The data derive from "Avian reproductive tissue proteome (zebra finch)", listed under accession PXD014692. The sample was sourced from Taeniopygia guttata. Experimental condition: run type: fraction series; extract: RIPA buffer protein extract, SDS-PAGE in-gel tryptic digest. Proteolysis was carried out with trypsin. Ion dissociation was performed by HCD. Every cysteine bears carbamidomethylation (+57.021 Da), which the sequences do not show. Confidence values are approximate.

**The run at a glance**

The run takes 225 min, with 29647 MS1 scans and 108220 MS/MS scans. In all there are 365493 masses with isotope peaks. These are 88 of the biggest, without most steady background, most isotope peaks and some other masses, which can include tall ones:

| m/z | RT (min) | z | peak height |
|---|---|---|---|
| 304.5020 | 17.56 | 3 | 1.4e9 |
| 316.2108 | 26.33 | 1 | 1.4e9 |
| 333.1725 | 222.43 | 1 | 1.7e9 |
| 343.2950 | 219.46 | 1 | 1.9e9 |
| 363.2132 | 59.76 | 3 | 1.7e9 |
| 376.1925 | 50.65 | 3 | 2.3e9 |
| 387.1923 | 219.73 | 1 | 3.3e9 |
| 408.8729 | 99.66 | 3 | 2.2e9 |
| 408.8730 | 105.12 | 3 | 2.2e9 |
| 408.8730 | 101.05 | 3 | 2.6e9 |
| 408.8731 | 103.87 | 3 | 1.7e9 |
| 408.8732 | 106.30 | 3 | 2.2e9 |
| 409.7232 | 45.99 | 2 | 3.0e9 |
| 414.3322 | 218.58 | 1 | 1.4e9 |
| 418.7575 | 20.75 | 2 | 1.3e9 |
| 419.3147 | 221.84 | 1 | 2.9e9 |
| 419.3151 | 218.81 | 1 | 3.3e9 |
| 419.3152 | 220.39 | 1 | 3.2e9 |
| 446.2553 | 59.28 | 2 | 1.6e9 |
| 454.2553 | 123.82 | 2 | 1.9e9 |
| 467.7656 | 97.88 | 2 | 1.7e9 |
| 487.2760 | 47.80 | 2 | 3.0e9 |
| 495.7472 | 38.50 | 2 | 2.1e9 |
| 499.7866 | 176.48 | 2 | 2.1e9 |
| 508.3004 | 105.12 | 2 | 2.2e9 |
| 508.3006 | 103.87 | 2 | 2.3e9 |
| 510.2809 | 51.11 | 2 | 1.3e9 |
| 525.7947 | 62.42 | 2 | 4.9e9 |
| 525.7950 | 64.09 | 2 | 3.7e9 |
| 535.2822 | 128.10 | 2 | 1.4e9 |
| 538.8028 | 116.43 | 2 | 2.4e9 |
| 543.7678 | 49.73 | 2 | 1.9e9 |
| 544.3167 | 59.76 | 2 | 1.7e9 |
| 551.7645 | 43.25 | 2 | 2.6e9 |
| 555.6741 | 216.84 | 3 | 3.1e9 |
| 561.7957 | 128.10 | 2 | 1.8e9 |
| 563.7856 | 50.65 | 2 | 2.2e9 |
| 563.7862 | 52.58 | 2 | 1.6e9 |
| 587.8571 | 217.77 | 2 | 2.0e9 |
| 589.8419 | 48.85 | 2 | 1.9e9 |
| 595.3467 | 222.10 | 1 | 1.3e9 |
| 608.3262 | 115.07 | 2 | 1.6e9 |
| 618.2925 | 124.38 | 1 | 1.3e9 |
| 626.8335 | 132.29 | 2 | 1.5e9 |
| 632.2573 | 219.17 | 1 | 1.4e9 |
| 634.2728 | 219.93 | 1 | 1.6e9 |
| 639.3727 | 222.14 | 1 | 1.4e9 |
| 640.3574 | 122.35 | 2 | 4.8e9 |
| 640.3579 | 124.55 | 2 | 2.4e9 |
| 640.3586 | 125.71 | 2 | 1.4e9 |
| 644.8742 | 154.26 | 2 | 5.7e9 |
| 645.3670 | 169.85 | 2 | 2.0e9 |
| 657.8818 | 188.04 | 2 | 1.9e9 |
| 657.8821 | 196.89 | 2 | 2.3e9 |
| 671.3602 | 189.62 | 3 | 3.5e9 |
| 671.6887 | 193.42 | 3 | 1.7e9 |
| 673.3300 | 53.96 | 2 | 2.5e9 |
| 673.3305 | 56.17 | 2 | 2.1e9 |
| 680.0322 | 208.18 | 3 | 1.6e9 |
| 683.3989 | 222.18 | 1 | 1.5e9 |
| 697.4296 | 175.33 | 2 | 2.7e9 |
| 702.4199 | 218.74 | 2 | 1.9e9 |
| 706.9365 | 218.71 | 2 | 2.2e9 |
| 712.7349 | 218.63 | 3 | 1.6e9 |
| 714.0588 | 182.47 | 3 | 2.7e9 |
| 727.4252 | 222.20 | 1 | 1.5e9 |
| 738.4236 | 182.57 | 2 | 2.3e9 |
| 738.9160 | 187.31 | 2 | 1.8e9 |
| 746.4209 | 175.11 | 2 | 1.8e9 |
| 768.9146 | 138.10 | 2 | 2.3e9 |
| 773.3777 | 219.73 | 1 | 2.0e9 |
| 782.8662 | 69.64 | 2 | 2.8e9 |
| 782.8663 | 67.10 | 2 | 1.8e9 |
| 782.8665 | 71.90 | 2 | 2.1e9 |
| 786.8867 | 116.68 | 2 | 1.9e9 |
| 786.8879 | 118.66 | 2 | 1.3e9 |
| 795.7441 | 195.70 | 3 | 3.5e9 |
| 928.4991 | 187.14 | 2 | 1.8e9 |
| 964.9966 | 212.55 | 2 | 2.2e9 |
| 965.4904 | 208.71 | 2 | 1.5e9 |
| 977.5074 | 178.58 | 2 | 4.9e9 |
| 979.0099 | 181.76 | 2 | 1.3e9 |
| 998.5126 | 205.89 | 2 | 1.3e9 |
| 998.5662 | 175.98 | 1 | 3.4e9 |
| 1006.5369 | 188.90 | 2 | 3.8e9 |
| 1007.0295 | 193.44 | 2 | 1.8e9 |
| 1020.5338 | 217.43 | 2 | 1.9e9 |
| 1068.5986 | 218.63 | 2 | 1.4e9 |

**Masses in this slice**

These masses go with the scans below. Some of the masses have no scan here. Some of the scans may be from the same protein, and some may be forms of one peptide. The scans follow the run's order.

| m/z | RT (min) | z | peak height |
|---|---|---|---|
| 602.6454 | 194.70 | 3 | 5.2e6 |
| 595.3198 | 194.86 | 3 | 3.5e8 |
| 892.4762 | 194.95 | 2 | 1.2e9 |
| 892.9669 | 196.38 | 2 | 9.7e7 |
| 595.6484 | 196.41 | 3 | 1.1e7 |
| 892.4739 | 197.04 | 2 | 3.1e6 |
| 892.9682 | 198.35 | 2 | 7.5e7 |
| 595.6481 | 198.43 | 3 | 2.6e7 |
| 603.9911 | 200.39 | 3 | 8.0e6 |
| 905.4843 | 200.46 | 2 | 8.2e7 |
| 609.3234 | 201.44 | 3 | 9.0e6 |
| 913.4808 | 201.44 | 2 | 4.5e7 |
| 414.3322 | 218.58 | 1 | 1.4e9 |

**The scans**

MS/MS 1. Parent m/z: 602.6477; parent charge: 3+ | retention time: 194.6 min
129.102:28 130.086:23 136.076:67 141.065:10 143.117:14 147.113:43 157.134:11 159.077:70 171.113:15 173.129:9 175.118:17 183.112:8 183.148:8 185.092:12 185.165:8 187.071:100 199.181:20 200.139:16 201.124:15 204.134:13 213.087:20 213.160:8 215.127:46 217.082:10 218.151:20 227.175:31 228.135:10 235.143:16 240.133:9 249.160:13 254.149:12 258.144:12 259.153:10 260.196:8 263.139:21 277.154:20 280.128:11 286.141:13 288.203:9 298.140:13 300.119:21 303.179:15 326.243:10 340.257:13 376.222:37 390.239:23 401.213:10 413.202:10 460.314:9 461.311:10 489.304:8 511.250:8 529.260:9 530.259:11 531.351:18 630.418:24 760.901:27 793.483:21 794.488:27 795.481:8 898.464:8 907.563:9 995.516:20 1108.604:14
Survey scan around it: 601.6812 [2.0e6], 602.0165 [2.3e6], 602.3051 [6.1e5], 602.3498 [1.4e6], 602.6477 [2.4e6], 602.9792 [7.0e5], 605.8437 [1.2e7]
Ion assignments: 129.102 (y1-H2O), 130.086 (y1-NH3), 147.113 (y1), 159.077 (a2), 187.071 (b2), 200.139 (y2-H2O), 201.124 (y2-NH3), 218.151 (y2), 258.144 (a3), 286.141 (b3), 300.119 (int. PDS), 413.202 (int. PDSL), 760.901 (y14++), 995.516 (y9), 1108.604 (y10)
Assignment: DAVPDSLLGDLTQQLAK with a sodium ion in place of a proton (+21.982 Da); the site is not settled
Reliability: low
Source protein: Macrophage migration inhibitory factor (B5FYD1), if the peptide is right

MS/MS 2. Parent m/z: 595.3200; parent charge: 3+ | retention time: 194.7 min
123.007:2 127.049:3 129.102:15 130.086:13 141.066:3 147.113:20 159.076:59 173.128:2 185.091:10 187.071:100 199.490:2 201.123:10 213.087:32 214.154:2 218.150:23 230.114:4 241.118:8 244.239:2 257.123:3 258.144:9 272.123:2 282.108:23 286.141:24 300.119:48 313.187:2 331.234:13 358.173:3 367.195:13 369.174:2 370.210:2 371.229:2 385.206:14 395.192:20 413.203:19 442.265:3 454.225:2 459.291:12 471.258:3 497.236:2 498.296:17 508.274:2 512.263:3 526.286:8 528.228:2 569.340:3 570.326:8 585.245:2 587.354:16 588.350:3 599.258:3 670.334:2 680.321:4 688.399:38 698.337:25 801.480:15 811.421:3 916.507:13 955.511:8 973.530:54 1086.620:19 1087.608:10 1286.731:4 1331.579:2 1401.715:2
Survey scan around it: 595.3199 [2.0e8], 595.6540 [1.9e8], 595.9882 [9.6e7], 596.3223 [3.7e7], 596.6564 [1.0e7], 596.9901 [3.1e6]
Ion assignments: 129.102 (y1-H2O), 130.086 (y1-NH3), 147.113 (y1), 159.076 (a2), 185.091 (int. PD-CO), 187.071 (b2), 201.123 (y2-NH3), 213.087 (int. PD), 218.150 (y2), 230.114 (int. TQ), 257.123 (int. QQ), 258.144 (a3), 282.108 (int. PDS-H2O), 286.141 (b3), 300.119 (int. PDS), 313.187 (int. QLA), 331.234 (y3), 358.173 (int. TQQ), 370.210 (int. QQL), 371.229 (int. SLLG), 413.203 (int. PDSL), 442.265 (y4-NH3), 459.291 (y4), 471.258 (int. LTQQ), 526.286 (int. PDSLL), 570.326 (y5-NH3), 585.245 (b6), 587.354 (y5), 680.321 (b7-H2O), 688.399 (y6), 698.337 (b7), 801.480 (y7), 811.421 (b8), 916.507 (y8), 955.511 (y9-H2O), 973.530 (y9), 1086.620 (y10), 1286.731 (y12)
Assignment: DAVPDSLLGDLTQQLAK
Reliability: high
Source protein: Macrophage migration inhibitory factor (B5FYD1)

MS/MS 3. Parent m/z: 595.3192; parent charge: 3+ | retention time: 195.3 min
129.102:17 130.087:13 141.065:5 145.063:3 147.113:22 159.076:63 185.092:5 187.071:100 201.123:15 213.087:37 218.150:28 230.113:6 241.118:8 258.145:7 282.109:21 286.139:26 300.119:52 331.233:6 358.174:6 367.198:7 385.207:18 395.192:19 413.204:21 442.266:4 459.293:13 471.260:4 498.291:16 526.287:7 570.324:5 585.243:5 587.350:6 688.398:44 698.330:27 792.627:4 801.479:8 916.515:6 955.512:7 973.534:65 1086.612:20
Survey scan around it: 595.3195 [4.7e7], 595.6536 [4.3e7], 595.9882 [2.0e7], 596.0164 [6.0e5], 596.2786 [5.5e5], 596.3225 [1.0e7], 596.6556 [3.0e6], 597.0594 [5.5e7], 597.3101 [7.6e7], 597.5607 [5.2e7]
The same precursor as scan 2. Shared peaks include that scan's y3, y4, y5, y6, y7, y8, y9 and y10.
Ion assignments: 129.102 (y1-H2O), 130.087 (y1-NH3), 147.113 (y1), 159.076 (a2), 185.092 (int. PD-CO), 187.071 (b2), 201.123 (y2-NH3), 213.087 (int. PD), 218.150 (y2), 230.113 (int. TQ), 258.145 (a3), 282.109 (int. PDS-H2O), 286.139 (b3), 300.119 (int. PDS), 331.233 (y3), 358.174 (int. TQQ), 413.204 (int. PDSL), 442.266 (y4-NH3), 459.293 (y4), 526.287 (int. PDSLL), 570.324 (y5-NH3), 587.350 (y5), 688.398 (y6), 698.330 (b7), 801.479 (y7), 916.515 (y8), 955.512 (y9-H2O), 973.534 (y9), 1086.612 (y10)
Assignment: DAVPDSLLGDLTQQLAK
Reliability: high
Source protein: Macrophage migration inhibitory factor (B5FYD1)

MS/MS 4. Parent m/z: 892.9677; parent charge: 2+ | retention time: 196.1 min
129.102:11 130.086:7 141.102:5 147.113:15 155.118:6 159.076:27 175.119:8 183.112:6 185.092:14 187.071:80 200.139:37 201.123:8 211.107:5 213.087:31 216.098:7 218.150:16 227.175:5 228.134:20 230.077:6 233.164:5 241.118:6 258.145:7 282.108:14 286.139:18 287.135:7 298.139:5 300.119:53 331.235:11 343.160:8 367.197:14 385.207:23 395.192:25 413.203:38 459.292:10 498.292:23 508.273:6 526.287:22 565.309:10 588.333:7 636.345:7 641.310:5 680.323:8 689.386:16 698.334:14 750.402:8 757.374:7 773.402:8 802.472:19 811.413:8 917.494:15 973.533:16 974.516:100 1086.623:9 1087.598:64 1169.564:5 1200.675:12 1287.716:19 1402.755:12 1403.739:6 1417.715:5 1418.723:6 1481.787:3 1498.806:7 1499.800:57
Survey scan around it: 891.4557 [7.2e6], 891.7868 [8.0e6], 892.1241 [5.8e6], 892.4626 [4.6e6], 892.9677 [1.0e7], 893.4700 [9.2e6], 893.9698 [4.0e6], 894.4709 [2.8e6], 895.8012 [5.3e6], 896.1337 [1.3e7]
Compared with scan 2, the neutral mass is about 0.98 Da heavier. Recurring here: scan 2's b2, b3, b7, b8, y1, y2, y3 and y4. Shifted by that mass: that scan's y5 to 588.333, y6 to 689.386, y7 to 802.472, y8 to 917.494, y9 to 974.516.
Ion assignments: 129.102 (y1-H2O), 130.086 (y1-NH3), 147.113 (y1), 159.076 (a2), 185.092 (int. PD-CO), 187.071 (b2), 200.139 (y2-H2O), 201.123 (y2-NH3), 213.087 (int. PD), 218.150 (y2), 227.175 (int. LL), 258.145 (a3), 282.108 (int. PDS-H2O), 286.139 (b3), 300.119 (int. PDS), 331.235 (y3), 413.203 (int. PDSL), 459.292 (y4), 526.287 (int. PDSLL), 588.333 (y5), 680.323 (b7-H2O), 689.386 (y6), 698.334 (b7), 750.402 (y14++), 802.472 (y7), 811.413 (b8), 917.494 (y8), 974.516 (y9), 1087.598 (y10), 1200.675 (y11), 1287.716 (y12), 1402.755 (y13), 1481.787 (y14-H2O), 1499.800 (y14)
Assignment: DAVPDSLLGDLTQ[+0.9840]QLAK
Reliability: fairly high
Source protein: Macrophage migration inhibitory factor (B5FYD1)

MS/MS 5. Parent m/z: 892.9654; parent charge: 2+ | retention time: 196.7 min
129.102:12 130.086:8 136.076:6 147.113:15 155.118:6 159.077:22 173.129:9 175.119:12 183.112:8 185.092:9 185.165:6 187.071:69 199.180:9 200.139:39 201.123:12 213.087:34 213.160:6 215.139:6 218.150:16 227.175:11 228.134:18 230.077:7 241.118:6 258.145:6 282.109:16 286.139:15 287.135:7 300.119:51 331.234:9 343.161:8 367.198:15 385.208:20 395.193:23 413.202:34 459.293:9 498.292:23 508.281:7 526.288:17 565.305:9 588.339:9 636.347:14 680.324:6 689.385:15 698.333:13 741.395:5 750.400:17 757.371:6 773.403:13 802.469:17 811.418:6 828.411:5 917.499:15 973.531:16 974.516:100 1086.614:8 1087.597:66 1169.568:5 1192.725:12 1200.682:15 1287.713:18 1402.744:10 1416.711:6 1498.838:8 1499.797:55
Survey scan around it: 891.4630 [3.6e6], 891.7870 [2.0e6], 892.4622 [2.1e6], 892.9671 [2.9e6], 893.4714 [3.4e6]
Same precursor as scan 4. Recurring here: scan 4's y8, y9, y10, y11, y12, y13, y14 and y14++.
Ion assignments: 129.102 (y1-H2O), 130.086 (y1-NH3), 147.113 (y1), 159.077 (a2), 185.092 (int. PD-CO), 187.071 (b2), 199.180 (int. LL-CO), 200.139 (y2-H2O), 201.123 (y2-NH3), 213.087 (int. PD), 215.139 (int. LT), 218.150 (y2), 227.175 (int. LL), 258.145 (a3), 282.109 (int. PDS-H2O), 286.139 (b3), 300.119 (int. PDS), 331.234 (y3), 413.202 (int. PDSL), 459.293 (y4), 526.288 (int. PDSLL), 588.339 (y5), 680.324 (b7-H2O), 689.385 (y6), 698.333 (b7), 741.395 (y14-H2O++), 750.400 (y14++), 802.469 (y7), 811.418 (b8), 917.499 (y8), 974.516 (y9), 1087.597 (y10), 1200.682 (y11), 1287.713 (y12), 1402.744 (y13), 1499.797 (y14)
Assignment: DAVPDSLLGDLTQ[+0.9840]QLAK
Reliability: fairly high
Source protein: Macrophage migration inhibitory factor (B5FYD1)

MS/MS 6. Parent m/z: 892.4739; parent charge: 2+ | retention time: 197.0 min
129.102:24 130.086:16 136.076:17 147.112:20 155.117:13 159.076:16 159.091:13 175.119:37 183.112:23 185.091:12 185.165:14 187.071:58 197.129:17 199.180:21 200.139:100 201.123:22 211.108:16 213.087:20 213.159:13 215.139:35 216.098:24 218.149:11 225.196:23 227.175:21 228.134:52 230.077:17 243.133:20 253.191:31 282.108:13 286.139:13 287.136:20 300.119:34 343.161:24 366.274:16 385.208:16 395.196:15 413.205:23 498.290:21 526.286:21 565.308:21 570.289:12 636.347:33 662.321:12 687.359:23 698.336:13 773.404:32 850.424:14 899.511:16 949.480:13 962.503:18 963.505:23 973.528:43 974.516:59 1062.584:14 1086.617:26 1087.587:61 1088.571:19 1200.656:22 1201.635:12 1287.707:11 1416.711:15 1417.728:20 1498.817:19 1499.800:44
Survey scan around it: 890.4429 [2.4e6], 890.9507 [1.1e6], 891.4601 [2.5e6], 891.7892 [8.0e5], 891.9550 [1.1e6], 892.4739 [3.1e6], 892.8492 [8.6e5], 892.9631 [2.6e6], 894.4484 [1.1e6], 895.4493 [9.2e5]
The same neutral mass as scan 3, at another charge, but 2 min later. Recurring here: scan 3's b2, b3, b7, y1, y2, y9 and y10.
Ion assignments: 129.102 (y1-H2O), 130.086 (y1-NH3), 147.112 (y1), 159.076 (a2), 187.071 (b2), 200.139 (y2-H2O), 201.123 (y2-NH3), 218.149 (y2), 286.139 (b3), 698.336 (b7), 850.424 (b9-H2O), 973.528 (y9), 1086.617 (y10), 1498.817 (y14)
Assignment: DAVPDSLLGDLTQQLAK
Reliability: fairly high
Source protein: Macrophage migration inhibitory factor (B5FYD1)

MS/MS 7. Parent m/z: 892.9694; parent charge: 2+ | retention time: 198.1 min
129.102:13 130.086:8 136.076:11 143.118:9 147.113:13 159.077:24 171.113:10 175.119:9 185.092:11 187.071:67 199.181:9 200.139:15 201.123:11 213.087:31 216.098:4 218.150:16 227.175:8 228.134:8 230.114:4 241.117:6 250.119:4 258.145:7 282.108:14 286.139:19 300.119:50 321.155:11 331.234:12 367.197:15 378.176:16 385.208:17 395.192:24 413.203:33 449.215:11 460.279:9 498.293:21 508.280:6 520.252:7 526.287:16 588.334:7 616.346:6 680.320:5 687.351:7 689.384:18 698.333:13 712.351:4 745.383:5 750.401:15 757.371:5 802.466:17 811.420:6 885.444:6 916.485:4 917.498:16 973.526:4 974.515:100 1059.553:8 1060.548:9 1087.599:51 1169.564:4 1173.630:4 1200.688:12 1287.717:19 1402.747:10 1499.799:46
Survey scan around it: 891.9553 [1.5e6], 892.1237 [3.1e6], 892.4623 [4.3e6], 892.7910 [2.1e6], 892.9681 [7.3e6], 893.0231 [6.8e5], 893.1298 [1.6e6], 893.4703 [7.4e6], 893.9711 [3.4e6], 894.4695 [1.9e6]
The same precursor as scan 4, but 2 min later. A modification may sit on another residue here, which would move the fragments between the two sites. Shared peaks include scan 4's y8, y9, y10, y11, y12, y13, y14 and y14++.
Ion assignments: 129.102 (y1-H2O), 130.086 (y1-NH3), 143.118 (int. AV-CO), 147.113 (y1), 159.077 (a2), 171.113 (int. AV), 185.092 (int. PD-CO), 187.071 (b2), 199.181 (int. LL-CO), 200.139 (y2-H2O), 201.123 (y2-NH3), 213.087 (int. PD), 218.150 (y2), 227.175 (int. LL), 230.114 (int. TQ), 258.145 (a3), 282.108 (int. PDS-H2O), 286.139 (b3), 300.119 (int. PDS), 331.234 (y3), 413.203 (int. PDSL), 460.279 (y4), 526.287 (int. PDSLL), 588.334 (y5), 680.320 (b7-H2O), 689.384 (y6), 698.333 (b7), 750.401 (y14++), 802.466 (y7), 811.420 (b8), 917.498 (y8), 974.515 (y9), 1087.599 (y10), 1200.688 (y11), 1287.717 (y12), 1402.747 (y13), 1499.799 (y14)
Assignment: DAVPDSLLGDLTQQ[+0.9840]LAK
Reliability: fairly high
Source protein: Macrophage migration inhibitory factor (B5FYD1)

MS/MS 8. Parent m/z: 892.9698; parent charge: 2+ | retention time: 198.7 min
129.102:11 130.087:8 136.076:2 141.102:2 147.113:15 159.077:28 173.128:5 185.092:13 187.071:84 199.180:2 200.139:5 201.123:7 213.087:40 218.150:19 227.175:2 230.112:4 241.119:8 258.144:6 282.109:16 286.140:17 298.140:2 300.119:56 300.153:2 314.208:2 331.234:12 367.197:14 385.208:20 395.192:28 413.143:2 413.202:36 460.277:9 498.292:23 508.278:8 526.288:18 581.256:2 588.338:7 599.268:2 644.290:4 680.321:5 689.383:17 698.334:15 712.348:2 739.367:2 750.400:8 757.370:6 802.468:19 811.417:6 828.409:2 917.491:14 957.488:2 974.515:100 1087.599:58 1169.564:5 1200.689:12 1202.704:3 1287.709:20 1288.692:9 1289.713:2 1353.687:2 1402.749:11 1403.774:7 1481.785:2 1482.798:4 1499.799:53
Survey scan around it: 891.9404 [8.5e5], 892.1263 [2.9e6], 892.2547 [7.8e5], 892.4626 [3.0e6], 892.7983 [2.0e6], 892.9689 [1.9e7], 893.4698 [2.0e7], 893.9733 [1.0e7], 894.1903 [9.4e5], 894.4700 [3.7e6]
Same precursor as scan 7. Recurring here: scan 7's y8, y9, y10, y11, y12, y13, y14 and y14++.
Ion assignments: 129.102 (y1-H2O), 130.087 (y1-NH3), 147.113 (y1), 159.077 (a2), 185.092 (int. PD-CO), 187.071 (b2), 199.180 (int. LL-CO), 200.139 (y2-H2O), 201.123 (y2-NH3), 213.087 (int. PD), 218.150 (y2), 227.175 (int. LL), 230.112 (int. TQ), 258.144 (a3), 282.109 (int. PDS-H2O), 286.140 (b3), 300.119 (int. PDS), 314.208 (y3-NH3), 331.234 (y3), 413.202 (int. PDSL), 460.277 (y4), 526.288 (int. PDSLL), 588.338 (y5), 680.321 (b7-H2O), 689.383 (y6), 698.334 (b7), 750.400 (y14++), 802.468 (y7), 811.417 (b8), 917.491 (y8), 957.488 (y9-NH3), 974.515 (y9), 1087.599 (y10), 1200.689 (y11), 1287.709 (y12), 1402.749 (y13), 1481.785 (y14-H2O), 1499.799 (y14)
Assignment: DAVPDSLLGDLTQQ[+0.9840]LAK
Reliability: high
Source protein: Macrophage migration inhibitory factor (B5FYD1)

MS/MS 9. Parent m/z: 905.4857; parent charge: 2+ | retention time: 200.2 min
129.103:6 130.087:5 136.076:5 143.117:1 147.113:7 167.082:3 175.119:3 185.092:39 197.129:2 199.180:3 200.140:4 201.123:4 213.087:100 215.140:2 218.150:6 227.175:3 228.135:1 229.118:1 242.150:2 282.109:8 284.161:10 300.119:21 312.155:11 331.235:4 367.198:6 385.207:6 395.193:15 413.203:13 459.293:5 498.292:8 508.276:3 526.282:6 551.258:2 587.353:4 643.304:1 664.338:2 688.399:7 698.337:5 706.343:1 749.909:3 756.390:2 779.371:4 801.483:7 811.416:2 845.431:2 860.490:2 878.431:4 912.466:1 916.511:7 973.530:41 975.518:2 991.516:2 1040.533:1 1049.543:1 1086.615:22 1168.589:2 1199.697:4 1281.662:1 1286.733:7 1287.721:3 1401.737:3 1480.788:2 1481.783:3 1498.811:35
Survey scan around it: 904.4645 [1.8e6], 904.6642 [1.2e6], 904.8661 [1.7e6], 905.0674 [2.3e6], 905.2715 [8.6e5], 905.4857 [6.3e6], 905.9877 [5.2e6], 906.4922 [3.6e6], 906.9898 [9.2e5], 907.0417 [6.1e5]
Relative to scan 2, the neutral mass is about 26.02 Da heavier. The peaks in common include scan 2's y4, y5, y6, y7, y8, y9, y10 and y12. Shifted by that mass: scan 2's b2 to 213.087, b3 to 312.155.
Ion assignments: 129.103 (y1-H2O), 130.087 (y1-NH3), 147.113 (y1), 185.092 (a2), 197.129 (int. VP), 199.180 (int. LL-CO), 200.140 (y2-H2O), 201.123 (y2-NH3), 213.087 (b2), 215.140 (int. LT), 218.150 (y2), 227.175 (int. LL), 229.118 (int. DL), 242.150 (int. QL), 282.109 (int. PDS-H2O), 284.161 (a3), 300.119 (int. PDS), 312.155 (b3), 331.235 (y3), 413.203 (int. PDSL), 459.293 (y4), 587.353 (y5), 688.399 (y6), 706.343 (b7-H2O), 749.909 (y14++), 801.483 (y7), 916.511 (y8), 973.530 (y9), 1086.615 (y10), 1199.697 (y11), 1286.733 (y12), 1480.788 (y14-H2O), 1481.783 (y14-NH3), 1498.811 (y14)
Assignment: [+26.0157]-DAVPDSLLGDLTQQLAK
Reliability: fairly high
Source protein: Macrophage migration inhibitory factor (B5FYD1)

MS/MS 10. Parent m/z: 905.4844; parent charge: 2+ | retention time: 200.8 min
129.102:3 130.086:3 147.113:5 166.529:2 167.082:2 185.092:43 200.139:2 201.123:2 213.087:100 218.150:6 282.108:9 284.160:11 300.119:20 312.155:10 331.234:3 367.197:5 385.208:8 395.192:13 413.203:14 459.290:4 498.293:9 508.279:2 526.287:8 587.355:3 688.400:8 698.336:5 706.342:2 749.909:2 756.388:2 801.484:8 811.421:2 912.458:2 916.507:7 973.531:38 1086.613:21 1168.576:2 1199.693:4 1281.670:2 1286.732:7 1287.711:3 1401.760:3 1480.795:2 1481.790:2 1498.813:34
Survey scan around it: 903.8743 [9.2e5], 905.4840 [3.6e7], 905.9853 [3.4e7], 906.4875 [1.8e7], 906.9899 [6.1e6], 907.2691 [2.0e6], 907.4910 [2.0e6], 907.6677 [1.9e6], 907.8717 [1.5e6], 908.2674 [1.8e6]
The same precursor as scan 9. The peaks in common include scan 9's y7, y8, y9, y10, y11, y12, y14 and y14++.
Ion assignments: 129.102 (y1-H2O), 130.086 (y1-NH3), 147.113 (y1), 185.092 (a2), 200.139 (y2-H2O), 201.123 (y2-NH3), 213.087 (b2), 218.150 (y2), 282.108 (int. PDS-H2O), 284.160 (a3), 300.119 (int. PDS), 312.155 (b3), 331.234 (y3), 413.203 (int. PDSL), 459.290 (y4), 526.287 (int. PDSLL), 587.355 (y5), 688.400 (y6), 706.342 (b7-H2O), 749.909 (y14++), 801.484 (y7), 916.507 (y8), 973.531 (y9), 1086.613 (y10), 1199.693 (y11), 1286.732 (y12), 1401.760 (y13), 1480.795 (y14-H2O), 1481.790 (y14-NH3), 1498.813 (y14)
Assignment: [+26.0157]-DAVPDSLLGDLTQQLAK
Reliability: fairly high
Source protein: Macrophage migration inhibitory factor (B5FYD1)

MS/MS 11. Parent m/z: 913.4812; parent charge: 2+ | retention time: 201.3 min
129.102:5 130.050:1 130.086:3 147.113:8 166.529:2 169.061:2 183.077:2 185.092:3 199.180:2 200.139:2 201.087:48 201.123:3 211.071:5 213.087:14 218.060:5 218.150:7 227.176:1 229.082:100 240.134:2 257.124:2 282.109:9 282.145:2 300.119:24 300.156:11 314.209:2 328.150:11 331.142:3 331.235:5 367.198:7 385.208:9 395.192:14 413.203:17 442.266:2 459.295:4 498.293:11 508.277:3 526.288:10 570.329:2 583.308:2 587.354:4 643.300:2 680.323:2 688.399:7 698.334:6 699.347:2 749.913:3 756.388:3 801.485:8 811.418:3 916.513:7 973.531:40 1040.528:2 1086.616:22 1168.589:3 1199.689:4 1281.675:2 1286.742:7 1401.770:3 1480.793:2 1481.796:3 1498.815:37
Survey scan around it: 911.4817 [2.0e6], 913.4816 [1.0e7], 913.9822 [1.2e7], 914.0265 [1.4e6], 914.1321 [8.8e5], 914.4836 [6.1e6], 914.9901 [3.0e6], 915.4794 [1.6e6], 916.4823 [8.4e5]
Against scan 2, this peptide measures about 42.01 Da heavier. Shared peaks include scan 2's y4, y5, y6, y7, y8, y9, y10 and y12. Shifted by that mass: scan 2's b2 to 229.082, b3 to 328.150.
Ion assignments: 129.102 (y1-H2O), 130.050 (a1), 130.086 (y1-NH3), 147.113 (y1), 185.092 (int. PD-CO), 199.180 (int. LL-CO), 200.139 (y2-H2O), 201.087 (a2), 201.123 (y2-NH3), 211.071 (b2-H2O), 213.087 (int. PD), 218.150 (y2), 227.176 (int. LL), 229.082 (b2), 257.124 (int. QQ), 282.109 (int. PDS-H2O), 300.119 (int. PDS), 300.156 (a3), 314.209 (y3-NH3), 328.150 (b3), 331.235 (y3), 413.203 (int. PDSL), 442.266 (y4-NH3), 459.295 (y4), 526.288 (int. PDSLL), 570.329 (y5-NH3), 583.308 (int. PDSLLG), 587.354 (y5), 688.399 (y6), 749.913 (y14++), 801.485 (y7), 916.513 (y8), 973.531 (y9), 1086.616 (y10), 1199.689 (y11), 1286.742 (y12), 1401.770 (y13), 1480.793 (y14-H2O), 1481.796 (y14-NH3), 1498.815 (y14)
Assignment: [+42.0106]-DAVPDSLLGDLTQQLAK
Reliability: fairly high
Source protein: Macrophage migration inhibitory factor (B5FYD1)

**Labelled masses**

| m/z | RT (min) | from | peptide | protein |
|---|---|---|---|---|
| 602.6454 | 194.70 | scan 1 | DAVPDSLLGDLTQQLAK + a sodium ion in place of a proton (+21.982 Da) (site open) (only a guess) | Macrophage migration inhibitory factor (B5FYD1), if the peptide is right |
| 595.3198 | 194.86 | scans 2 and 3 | DAVPDSLLGDLTQQLAK | Macrophage migration inhibitory factor (B5FYD1) |
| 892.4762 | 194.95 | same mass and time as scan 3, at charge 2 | DAVPDSLLGDLTQQLAK | Macrophage migration inhibitory factor (B5FYD1) |
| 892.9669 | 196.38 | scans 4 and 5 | DAVPDSLLGDLTQ[+0.9840]QLAK | Macrophage migration inhibitory factor (B5FYD1) |
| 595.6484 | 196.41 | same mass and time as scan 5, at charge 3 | DAVPDSLLGDLTQ[+0.9840]QLAK | Macrophage migration inhibitory factor (B5FYD1) |
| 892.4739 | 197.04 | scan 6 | DAVPDSLLGDLTQQLAK | Macrophage migration inhibitory factor (B5FYD1) |
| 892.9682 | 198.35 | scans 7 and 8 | DAVPDSLLGDLTQQ[+0.9840]LAK | Macrophage migration inhibitory factor (B5FYD1) |
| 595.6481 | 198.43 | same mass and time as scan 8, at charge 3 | DAVPDSLLGDLTQQ[+0.9840]LAK | Macrophage migration inhibitory factor (B5FYD1) |
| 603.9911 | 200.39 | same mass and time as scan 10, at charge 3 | [+26.0157]-DAVPDSLLGDLTQQLAK | Macrophage migration inhibitory factor (B5FYD1) |
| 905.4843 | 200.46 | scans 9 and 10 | [+26.0157]-DAVPDSLLGDLTQQLAK | Macrophage migration inhibitory factor (B5FYD1) |
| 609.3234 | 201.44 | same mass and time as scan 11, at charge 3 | [+42.0106]-DAVPDSLLGDLTQQLAK | Macrophage migration inhibitory factor (B5FYD1) |
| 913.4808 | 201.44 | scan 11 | [+42.0106]-DAVPDSLLGDLTQQLAK | Macrophage migration inhibitory factor (B5FYD1) |
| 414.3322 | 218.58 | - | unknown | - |